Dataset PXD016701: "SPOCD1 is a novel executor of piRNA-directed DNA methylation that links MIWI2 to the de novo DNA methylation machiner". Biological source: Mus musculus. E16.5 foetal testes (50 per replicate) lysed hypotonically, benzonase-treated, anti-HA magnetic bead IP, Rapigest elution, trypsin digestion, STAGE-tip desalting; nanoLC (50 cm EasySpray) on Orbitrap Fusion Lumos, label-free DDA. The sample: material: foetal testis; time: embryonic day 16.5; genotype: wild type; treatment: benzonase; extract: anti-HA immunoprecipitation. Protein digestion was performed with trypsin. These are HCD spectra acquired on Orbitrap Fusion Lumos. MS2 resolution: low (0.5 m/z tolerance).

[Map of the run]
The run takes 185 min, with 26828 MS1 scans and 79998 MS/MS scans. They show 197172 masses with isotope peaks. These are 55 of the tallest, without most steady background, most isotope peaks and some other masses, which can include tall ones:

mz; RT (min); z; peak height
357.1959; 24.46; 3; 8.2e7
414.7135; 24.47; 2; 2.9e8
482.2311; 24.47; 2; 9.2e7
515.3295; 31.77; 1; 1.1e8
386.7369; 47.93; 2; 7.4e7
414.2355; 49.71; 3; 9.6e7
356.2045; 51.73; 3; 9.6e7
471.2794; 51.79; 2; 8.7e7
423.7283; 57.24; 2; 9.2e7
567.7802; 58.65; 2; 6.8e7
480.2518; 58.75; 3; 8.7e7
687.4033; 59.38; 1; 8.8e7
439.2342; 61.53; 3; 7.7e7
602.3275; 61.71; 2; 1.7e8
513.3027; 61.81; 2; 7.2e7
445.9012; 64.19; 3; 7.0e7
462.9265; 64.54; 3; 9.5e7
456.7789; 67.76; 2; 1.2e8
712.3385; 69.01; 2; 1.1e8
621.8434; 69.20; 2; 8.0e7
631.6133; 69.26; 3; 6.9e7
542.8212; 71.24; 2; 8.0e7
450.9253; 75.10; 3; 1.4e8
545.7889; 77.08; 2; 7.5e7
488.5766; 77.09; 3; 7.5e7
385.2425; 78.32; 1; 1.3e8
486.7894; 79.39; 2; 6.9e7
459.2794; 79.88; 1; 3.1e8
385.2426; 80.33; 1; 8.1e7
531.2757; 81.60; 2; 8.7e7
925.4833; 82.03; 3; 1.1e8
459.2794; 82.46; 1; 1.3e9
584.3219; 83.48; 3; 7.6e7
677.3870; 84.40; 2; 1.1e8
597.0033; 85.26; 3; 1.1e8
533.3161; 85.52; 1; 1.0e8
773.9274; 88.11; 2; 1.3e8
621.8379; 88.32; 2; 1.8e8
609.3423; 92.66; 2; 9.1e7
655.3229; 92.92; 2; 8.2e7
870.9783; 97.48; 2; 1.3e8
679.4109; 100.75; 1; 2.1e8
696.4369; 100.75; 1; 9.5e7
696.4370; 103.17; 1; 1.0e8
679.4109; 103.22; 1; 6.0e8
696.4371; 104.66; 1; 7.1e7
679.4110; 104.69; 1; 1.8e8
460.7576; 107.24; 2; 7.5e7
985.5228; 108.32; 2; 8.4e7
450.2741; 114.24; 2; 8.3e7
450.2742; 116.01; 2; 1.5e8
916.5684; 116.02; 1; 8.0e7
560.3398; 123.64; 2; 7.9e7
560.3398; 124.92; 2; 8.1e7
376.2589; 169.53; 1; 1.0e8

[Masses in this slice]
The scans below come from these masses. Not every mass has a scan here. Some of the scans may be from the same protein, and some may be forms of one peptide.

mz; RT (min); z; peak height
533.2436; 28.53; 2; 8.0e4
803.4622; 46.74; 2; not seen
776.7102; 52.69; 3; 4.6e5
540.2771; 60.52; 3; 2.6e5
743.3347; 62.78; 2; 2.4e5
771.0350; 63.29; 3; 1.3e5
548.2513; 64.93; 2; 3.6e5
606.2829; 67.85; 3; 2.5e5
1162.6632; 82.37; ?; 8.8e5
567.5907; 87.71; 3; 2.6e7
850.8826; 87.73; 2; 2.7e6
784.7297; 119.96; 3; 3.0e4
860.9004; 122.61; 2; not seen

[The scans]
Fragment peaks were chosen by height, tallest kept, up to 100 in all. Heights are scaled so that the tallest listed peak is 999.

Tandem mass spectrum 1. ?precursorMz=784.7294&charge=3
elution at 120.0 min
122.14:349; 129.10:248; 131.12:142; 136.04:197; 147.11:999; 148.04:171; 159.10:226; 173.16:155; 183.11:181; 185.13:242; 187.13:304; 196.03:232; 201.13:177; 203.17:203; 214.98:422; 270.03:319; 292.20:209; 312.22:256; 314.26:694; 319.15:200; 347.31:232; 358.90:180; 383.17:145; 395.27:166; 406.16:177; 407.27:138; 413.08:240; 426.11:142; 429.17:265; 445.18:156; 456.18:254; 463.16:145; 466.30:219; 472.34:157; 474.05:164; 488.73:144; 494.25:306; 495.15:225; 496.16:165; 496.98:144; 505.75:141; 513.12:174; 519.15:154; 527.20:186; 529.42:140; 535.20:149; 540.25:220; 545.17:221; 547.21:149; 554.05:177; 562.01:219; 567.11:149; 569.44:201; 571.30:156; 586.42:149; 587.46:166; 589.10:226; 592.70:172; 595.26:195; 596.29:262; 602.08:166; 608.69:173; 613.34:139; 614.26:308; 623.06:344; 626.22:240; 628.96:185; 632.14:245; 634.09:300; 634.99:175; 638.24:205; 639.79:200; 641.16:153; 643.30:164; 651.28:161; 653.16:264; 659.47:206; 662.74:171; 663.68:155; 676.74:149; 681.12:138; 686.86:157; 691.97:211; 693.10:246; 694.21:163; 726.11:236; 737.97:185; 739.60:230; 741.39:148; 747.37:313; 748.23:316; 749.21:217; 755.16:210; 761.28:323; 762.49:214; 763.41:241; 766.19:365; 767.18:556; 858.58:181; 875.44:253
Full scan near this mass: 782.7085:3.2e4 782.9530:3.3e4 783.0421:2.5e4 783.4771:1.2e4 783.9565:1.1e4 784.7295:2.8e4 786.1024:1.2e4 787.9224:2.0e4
Ranking:
* ATDADSNQNALLVYQIVESTAK picked at isotope +1: very strong, 98%
Protein: Protocadherin Fat 3 (Fat3, Q8BNA6)
Interpreted peaks:
y1 147.11
y3 319.15
y4 406.16
y5 535.20
y6 634.09
y7 747.37
y8 875.44
b2 173.16
b5 474.05
b3-H2O 270.03
Imm-Y 136.04

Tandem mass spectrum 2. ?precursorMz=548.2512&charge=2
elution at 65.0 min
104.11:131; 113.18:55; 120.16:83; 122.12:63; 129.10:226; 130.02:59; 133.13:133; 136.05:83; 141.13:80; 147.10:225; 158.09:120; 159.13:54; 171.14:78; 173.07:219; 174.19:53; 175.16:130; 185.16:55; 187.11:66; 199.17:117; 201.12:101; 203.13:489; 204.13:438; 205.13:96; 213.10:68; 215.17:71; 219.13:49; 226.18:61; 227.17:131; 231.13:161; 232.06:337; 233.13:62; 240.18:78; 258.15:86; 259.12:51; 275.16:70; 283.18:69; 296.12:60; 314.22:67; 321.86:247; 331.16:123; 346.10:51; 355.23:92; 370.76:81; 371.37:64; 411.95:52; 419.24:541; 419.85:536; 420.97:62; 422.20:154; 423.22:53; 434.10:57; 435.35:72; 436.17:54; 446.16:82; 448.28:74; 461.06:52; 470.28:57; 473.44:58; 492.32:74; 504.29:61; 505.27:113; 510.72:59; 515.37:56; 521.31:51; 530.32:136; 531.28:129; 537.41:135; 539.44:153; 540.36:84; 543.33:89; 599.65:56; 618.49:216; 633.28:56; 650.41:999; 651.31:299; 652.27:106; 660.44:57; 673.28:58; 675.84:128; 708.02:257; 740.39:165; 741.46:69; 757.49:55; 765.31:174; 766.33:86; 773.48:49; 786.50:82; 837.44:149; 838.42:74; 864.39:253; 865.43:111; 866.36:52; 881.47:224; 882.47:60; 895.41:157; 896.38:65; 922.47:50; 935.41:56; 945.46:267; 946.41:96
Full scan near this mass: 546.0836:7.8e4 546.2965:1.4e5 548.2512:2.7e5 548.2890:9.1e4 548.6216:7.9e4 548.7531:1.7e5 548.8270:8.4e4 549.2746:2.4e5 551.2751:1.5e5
Ranking:
* C(+57.02)AVDPMFQK: very strong, 99%
Protein: Condensin complex subunit 2 (Ncaph, Q8C156)
Interpreted peaks:
y1 147.10
y2 275.16
y3 422.20
y5 650.41
y6 765.31
y7 864.39
y8 935.41
b2 232.06
b3 331.16
b4 446.16
b5 543.33
y1-H2O 129.10
y2-NH3 258.15
y5-NH3 633.28
prec-H2O++ 539.44
Imm-M 104.11
Imm-F 120.16
y3 isotope 423.22
y5 isotope 651.31
y6 isotope 766.33
y7 isotope 865.43

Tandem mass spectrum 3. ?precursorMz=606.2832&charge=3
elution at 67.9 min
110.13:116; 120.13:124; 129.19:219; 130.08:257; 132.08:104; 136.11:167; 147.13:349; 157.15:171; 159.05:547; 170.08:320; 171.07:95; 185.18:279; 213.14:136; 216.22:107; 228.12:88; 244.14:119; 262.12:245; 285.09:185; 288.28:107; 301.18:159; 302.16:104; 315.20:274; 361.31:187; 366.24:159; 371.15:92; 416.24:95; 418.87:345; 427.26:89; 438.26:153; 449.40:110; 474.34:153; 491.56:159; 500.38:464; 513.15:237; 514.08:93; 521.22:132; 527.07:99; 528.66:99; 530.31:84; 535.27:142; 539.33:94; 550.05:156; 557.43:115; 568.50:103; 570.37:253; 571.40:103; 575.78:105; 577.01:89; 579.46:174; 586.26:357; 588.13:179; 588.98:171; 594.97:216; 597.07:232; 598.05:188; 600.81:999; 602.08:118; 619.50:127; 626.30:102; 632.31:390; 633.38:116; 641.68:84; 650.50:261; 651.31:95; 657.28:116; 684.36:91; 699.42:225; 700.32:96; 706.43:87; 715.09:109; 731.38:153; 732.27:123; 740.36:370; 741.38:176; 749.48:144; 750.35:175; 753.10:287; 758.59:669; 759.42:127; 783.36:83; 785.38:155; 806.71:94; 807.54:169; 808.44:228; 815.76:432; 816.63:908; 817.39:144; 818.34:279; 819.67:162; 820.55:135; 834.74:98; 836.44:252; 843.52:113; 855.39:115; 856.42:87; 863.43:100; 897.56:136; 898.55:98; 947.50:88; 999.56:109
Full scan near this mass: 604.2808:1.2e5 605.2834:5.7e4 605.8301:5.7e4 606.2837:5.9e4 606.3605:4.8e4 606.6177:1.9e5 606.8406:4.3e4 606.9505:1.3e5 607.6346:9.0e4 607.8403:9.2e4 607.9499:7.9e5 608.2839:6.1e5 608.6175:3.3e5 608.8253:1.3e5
Ranking:
* WDSETHNESVSALVDK: very strong, 99%
Protein: Condensin complex subunit 2 (Ncaph, Q8C156)
Interpreted peaks:
y1 147.13
y2 262.12
y3 361.31
y6 632.31
y7 731.38
y8 818.34
y9 947.50
y12++ 650.50
y13++ 715.09
y14++ 758.59
y15++ 815.76
b8++ 500.38
b3-H2O 371.15
y4 or y9++ 474.34
Imm-H 110.13
Imm-W 159.05
y6 isotope 633.38

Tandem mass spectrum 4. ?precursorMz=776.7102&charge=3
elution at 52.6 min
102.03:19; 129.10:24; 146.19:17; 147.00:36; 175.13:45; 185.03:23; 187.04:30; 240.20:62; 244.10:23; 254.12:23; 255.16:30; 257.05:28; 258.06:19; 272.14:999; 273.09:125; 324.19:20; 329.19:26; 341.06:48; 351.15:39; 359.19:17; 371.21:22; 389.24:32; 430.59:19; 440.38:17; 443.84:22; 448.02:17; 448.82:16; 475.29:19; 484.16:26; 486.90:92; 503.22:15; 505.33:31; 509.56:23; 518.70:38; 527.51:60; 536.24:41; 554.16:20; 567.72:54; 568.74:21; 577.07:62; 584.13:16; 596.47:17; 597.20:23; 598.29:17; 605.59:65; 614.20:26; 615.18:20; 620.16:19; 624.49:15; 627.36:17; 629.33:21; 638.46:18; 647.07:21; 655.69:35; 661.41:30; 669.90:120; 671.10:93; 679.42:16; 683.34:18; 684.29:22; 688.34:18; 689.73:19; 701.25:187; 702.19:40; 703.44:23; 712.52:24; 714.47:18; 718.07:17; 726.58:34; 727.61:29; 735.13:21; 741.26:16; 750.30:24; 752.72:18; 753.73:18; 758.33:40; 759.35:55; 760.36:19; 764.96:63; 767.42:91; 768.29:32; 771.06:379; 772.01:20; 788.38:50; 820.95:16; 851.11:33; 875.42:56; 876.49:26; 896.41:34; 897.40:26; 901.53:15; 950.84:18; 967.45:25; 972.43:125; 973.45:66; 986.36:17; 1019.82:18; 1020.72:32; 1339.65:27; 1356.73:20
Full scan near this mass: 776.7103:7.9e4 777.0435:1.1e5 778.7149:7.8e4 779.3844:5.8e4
Ranking:
* QQTSSRPQASVGEPSSSGLGDPR: very strong, 99%
Protein: Zinc finger CCCH domain-containing protein 4 (Zc3h4, Q6ZPZ3)
Interpreted peaks:
y1 175.13
y2 272.14
y7 701.25
y7++ 351.15
y8 788.38
y9 875.42
y10 972.43
y10++ 486.90
y13++ 629.33
b2 257.05
b10++ 536.24
y2-H2O 254.12
y2-NH3 255.16
y7-NH3 684.29
b7-H2O 767.42
b8-NH3 896.41
b9-NH3 967.45
b13-NH3 1339.65
b13-H2O++ 669.90
y7 isotope 702.19
y9 isotope 876.49
y10 isotope 973.45

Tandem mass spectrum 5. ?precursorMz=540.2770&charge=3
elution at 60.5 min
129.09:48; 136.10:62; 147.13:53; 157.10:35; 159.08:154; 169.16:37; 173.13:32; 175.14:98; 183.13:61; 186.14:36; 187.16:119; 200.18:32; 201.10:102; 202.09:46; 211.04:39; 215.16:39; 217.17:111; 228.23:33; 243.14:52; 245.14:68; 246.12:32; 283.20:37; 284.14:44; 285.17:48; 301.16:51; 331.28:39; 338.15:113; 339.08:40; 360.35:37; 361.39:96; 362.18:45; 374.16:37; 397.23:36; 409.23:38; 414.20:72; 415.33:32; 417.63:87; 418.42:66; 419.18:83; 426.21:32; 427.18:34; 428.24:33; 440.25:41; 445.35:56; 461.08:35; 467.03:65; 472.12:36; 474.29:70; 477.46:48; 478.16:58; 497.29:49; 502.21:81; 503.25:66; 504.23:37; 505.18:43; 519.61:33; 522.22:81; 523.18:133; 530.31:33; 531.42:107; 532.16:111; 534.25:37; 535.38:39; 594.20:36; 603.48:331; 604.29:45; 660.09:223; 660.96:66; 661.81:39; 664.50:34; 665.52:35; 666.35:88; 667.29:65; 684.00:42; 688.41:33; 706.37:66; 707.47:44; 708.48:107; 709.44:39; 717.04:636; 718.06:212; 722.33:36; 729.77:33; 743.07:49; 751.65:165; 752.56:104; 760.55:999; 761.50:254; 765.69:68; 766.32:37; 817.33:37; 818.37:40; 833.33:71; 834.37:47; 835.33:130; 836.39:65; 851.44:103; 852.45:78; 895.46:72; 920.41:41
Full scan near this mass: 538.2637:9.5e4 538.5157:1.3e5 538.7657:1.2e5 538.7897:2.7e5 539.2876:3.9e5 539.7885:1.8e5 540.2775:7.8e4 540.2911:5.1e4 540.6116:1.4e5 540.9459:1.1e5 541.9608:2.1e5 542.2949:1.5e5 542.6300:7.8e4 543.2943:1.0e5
Ranking:
* VSNLEELPRNEYR: very strong, 99%
Protein: Ferroptosis suppressor protein 1 (Aifm2, Q8BUE4)
Interpreted peaks:
y1 175.14
y2 338.15
y6++ 417.63
y9++ 603.48
y10++ 660.09
y11++ 717.04
y12++ 760.55
b2 187.16
b3 301.16
b4 414.20
a2 159.08
Imm-Y 136.10

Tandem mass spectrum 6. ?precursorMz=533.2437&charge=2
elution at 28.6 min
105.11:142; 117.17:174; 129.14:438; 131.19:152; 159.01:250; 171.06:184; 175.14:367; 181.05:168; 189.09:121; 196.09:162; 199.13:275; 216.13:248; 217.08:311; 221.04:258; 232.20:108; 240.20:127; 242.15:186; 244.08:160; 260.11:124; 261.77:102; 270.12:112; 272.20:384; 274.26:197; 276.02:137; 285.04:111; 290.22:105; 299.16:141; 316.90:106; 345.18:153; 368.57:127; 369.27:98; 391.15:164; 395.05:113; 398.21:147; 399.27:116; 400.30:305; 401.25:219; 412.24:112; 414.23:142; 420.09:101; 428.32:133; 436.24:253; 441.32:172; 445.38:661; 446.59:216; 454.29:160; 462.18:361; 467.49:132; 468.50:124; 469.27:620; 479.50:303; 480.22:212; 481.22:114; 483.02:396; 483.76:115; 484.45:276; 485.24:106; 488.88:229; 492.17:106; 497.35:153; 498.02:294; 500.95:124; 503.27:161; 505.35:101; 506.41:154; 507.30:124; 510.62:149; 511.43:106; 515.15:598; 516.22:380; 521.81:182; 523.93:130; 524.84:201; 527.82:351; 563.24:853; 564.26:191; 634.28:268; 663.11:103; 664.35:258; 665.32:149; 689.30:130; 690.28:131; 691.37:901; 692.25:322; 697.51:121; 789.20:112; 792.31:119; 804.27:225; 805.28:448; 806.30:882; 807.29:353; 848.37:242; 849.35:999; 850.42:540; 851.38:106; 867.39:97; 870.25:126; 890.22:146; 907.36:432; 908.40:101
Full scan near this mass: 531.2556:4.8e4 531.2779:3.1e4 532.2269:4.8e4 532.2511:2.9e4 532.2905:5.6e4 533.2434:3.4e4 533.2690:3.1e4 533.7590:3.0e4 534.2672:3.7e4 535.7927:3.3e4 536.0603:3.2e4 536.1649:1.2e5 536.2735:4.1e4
Ranking:
* ASTDGATATDR: very strong, 99%
Protein: Zinc finger CCCH domain-containing protein 4 (Zc3h4, Q6ZPZ3)
Interpreted peaks:
y1 175.14
y2 290.22
y3 391.15
y4 462.18
y5 563.24
y6 634.28
y7 691.37
y8 806.30
y9 907.36
y9++ 454.29
b2 159.01
b3 260.11
b6 503.27
b3-H2O 242.15
y5 isotope 564.26
y7 isotope 692.25
y8 isotope 807.29
y9 isotope 908.40

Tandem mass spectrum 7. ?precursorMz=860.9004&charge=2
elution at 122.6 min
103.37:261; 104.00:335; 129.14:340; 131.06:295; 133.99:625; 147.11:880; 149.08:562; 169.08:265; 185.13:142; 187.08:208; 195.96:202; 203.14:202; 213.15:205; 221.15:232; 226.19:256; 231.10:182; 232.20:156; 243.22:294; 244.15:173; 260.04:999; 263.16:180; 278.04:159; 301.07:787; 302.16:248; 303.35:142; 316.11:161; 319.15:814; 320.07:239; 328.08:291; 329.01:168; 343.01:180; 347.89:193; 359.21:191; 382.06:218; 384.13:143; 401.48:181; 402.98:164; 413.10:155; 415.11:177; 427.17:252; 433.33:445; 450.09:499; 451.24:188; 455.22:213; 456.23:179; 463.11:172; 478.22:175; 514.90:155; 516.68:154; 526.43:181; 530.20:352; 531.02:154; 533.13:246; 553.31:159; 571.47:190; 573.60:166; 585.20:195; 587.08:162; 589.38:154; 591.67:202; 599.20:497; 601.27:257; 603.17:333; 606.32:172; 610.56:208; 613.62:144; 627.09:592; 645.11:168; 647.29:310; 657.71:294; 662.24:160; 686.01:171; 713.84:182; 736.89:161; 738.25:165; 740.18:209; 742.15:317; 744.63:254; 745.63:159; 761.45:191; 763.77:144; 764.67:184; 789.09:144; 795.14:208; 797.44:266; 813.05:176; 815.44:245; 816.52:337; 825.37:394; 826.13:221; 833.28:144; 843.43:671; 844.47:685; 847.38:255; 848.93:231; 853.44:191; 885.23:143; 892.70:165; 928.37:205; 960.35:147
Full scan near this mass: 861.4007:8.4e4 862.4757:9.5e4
Ranking:
* LEGTEDLSDVLVMQGD: very strong, 99%
Protein: Condensin complex subunit 2 (Ncaph, Q8C156)
Interpreted peaks:
y1 133.99
y3 319.15
y4 450.09
y6 662.24
y7 761.45
b2 243.22
b5 530.20
b9 960.35
Imm-M 104.00
y4 isotope 451.24
b5 isotope 531.02

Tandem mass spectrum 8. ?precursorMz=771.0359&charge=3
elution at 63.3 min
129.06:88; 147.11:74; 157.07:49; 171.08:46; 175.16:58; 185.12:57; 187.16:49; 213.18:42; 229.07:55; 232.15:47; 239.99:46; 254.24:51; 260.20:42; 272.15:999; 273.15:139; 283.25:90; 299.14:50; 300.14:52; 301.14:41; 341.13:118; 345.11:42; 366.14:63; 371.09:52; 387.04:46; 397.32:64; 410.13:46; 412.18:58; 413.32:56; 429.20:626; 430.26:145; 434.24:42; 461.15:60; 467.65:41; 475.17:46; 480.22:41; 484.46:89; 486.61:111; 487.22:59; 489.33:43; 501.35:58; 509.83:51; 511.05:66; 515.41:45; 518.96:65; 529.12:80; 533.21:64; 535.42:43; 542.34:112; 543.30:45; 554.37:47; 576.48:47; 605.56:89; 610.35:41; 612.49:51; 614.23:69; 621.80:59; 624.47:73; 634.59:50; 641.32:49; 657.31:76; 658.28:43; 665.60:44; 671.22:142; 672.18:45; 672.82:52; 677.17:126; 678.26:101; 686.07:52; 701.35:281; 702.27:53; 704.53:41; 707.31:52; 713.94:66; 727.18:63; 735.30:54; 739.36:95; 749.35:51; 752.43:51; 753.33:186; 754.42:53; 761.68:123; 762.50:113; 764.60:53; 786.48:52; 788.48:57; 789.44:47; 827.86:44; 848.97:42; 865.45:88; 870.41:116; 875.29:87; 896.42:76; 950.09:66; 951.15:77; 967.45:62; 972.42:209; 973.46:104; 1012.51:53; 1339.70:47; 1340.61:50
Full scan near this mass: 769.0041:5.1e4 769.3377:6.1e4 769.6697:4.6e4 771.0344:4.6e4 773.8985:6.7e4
Against scan 4, the neutral mass is about 17.02 Da lighter. Shared peaks include that scan's y1, y2, y7, y8, y9, y10 and y10++. Shifted by that mass: that scan's b2 to 239.99.
Ranking:
* (-17.03)-QQTSSRPQASVGEPSSSGLGDPR: very strong, 99%
Protein: Zinc finger CCCH domain-containing protein 4 (Zc3h4, Q6ZPZ3)
Interpreted peaks:
y1 175.16
y2 272.15
y6 614.23
y7 701.35
y8 788.48
y9 875.29
y10 972.42
y10++ 486.61
y14++ 672.82
b2 239.99
b3 341.13
b6 671.22
b8 896.42
b9 967.45
b9++ 484.46
b12++ 605.56
b13 1339.70
y1-H2O 157.07
y11-H2O++ 542.34
b4-H2O 410.13
b15-H2O++ 753.33
b6 isotope 672.18
y7 isotope 702.27
y10 isotope 973.46
b13 isotope 1340.61

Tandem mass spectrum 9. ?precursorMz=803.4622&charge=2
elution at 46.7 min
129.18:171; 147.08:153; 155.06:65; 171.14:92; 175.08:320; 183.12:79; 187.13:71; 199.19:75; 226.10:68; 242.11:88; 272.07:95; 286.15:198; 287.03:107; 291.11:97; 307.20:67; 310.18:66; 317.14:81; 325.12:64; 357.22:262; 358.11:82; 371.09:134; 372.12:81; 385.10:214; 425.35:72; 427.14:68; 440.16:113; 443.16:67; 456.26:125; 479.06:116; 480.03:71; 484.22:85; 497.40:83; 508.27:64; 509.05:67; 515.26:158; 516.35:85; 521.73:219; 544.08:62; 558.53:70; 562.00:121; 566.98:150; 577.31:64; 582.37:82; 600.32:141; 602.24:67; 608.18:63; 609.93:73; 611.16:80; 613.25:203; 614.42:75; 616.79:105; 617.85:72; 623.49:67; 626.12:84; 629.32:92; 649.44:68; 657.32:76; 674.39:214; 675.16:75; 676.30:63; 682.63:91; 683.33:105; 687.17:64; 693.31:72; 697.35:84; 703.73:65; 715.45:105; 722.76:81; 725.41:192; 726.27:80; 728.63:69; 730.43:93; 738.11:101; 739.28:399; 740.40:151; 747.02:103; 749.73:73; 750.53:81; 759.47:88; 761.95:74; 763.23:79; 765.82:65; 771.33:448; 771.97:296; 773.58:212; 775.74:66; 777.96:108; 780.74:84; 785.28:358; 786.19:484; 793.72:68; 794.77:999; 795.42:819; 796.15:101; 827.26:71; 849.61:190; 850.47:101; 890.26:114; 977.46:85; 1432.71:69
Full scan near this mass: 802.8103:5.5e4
Ranking:
* LQNKEHVIEALRR: strong, 90%
Protein: Large ribosomal subunit protein uL16 (Rpl10, Q6ZWV3) (or a close relative)
Interpreted peaks:
y1 175.08
y4 515.26
y9++ 562.00
y10++ 626.12
y12++ 747.02
b2 242.11
b4 484.22
b5 613.25
b6 750.53
b7 849.61
y3-NH3 427.14
a4 456.26
y8++ or y4-H2O 497.40
prec-H2O++ 794.77
prec-NH3++ 795.42
b5 isotope 614.42
b7 isotope 850.47

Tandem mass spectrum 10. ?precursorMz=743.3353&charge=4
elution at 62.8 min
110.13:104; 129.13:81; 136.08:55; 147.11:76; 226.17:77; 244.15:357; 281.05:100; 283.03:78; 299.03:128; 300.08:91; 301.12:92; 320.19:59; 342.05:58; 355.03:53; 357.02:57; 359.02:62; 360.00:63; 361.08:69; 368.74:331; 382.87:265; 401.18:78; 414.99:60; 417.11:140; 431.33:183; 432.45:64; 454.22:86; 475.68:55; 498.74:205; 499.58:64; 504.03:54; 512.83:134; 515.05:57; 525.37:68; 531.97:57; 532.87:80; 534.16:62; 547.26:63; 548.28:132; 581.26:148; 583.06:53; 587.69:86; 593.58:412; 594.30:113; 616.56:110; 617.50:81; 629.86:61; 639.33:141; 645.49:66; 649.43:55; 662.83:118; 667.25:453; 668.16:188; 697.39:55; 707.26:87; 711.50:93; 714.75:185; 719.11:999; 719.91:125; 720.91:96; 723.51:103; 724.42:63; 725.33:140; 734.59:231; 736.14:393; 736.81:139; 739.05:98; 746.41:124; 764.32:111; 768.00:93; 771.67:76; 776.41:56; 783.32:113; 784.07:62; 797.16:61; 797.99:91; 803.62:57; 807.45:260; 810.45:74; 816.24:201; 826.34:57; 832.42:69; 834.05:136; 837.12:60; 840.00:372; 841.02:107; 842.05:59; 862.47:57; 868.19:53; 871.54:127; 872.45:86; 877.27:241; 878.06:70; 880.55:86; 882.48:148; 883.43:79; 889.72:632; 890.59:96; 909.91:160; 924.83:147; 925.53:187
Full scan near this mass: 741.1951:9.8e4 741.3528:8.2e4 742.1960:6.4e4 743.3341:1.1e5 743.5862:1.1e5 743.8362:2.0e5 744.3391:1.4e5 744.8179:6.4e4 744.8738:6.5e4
Ranking:
* YRDYS(+79.97)PPYAPSHQQYSSSHNAPLPK: strong, 90%
Protein: Zinc finger CCCH domain-containing protein 4 (Zc3h4, Q6ZPZ3)
Interpreted peaks:
y1 147.11
y2 244.15
y4 454.22
y5 525.37
y6 639.33
y7 776.41
y16++ 889.72
y16+++ 593.58
y17++ 924.83
y20+++ 736.14
b2 320.19
b6 862.47
b21+++ 840.00
y1-H2O 129.13
y2-H2O 226.17
b3-H2O 417.11
b4-NH3 581.26
b5-H3PO4 667.25
b6-H3PO4 764.32
b6-H3PO4++ 382.87
b7-H3PO4++ 431.33
b8-H3PO4++ 512.83
b14-H3PO4++ 837.12
b9-H3PO4++ or b13+++ 548.28
prec-H3PO4++++ 719.11
prec-H2O++++ 739.05
Imm-H 110.13
b5-H3PO4 isotope 668.16

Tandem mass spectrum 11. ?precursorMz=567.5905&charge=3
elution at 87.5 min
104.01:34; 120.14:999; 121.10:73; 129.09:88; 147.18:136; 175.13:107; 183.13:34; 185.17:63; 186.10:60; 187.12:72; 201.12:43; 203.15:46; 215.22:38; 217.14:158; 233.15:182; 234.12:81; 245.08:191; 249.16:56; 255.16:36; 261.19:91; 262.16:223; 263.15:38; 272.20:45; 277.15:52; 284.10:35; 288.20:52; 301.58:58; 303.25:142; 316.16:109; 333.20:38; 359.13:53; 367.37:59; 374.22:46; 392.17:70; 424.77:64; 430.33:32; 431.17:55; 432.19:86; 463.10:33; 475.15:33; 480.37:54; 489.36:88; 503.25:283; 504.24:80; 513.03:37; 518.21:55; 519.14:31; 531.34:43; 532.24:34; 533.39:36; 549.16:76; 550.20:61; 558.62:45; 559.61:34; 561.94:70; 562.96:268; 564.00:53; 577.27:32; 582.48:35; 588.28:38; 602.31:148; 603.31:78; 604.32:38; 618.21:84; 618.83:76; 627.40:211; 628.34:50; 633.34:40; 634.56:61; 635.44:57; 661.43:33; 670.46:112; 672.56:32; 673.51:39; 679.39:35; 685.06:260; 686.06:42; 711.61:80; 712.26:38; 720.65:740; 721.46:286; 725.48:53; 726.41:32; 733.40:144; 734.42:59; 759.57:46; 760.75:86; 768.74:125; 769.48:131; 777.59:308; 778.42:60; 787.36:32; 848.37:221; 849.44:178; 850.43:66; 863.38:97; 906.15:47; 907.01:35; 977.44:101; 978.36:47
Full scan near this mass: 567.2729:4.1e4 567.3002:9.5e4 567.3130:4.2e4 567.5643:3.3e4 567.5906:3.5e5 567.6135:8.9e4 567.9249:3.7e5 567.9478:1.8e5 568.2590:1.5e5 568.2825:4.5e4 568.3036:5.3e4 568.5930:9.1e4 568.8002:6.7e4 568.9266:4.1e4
Ranking:
* FNADEFEDMVAEKR: very strong, 99%
Protein: Large ribosomal subunit protein uL16 (Rpl10, Q6ZWV3)
Interpreted peaks:
y1 175.13
y2 303.25
y3 432.19
y4 503.25
y5 602.31
y6 733.40
y7 848.37
y7++ 424.77
y8 977.44
y8++ 489.36
y9++ 562.96
y10++ 627.40
y11++ 685.06
y12++ 720.65
y13++ 777.59
b2 262.16
b3 333.20
b5 577.27
b2-NH3 245.08
b3-NH3 316.16
b4-NH3 431.17
Imm-M 104.01
Imm-F 120.14
y4 isotope 504.24
y5 isotope 603.31
y6 isotope 734.42
y8 isotope 978.36

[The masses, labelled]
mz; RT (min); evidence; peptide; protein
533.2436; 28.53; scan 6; ASTDGATATDR; Zc3h4
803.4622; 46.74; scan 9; LQNKEHVIEALRR; Rpl10 (or a close relative)
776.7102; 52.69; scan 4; QQTSSRPQASVGEPSSSGLGDPR; Zc3h4
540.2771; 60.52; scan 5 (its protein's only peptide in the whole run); VSNLEELPRNEYR; Aifm2 (rests on one peptide)
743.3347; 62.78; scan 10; YRDYS(+79.97)PPYAPSHQQYSSSHNAPLPK; Zc3h4
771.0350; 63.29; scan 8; (-17.03)-QQTSSRPQASVGEPSSSGLGDPR; Zc3h4
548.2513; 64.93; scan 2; C(+57.02)AVDPMFQK; Ncaph
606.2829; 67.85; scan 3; WDSETHNESVSALVDK; Ncaph
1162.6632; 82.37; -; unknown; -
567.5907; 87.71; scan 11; FNADEFEDMVAEKR; Rpl10
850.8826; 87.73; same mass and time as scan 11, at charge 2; FNADEFEDMVAEKR; Rpl10
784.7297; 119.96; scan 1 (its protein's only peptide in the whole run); ATDADSNQNALLVYQIVESTAK picked at isotope +1; Fat3 (rests on one peptide)
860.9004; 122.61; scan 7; LEGTEDLSDVLVMQGD; Ncaph

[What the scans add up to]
- Scans 2, 3 and 7: 3 peptides of Condensin complex subunit 2 (Ncaph, Q8C156). These scans cover residues 233-241, 321-336 and 716-731 of its 731 residues.
- Scans 4, 6, 8 and 10: 3 peptides of Zinc finger CCCH domain-containing protein 4 (Zc3h4, Q6ZPZ3). These scans cover residues 155-179, 835-857 and 1205-1215 of its 1304 residues.
- Scans 9 and 11: 2 peptides of Large ribosomal subunit protein uL16 (Rpl10, Q6ZWV3). These scans cover residues 142-154 and 176-189 of its 214 residues. 1 of the peptides could also come from a close relative.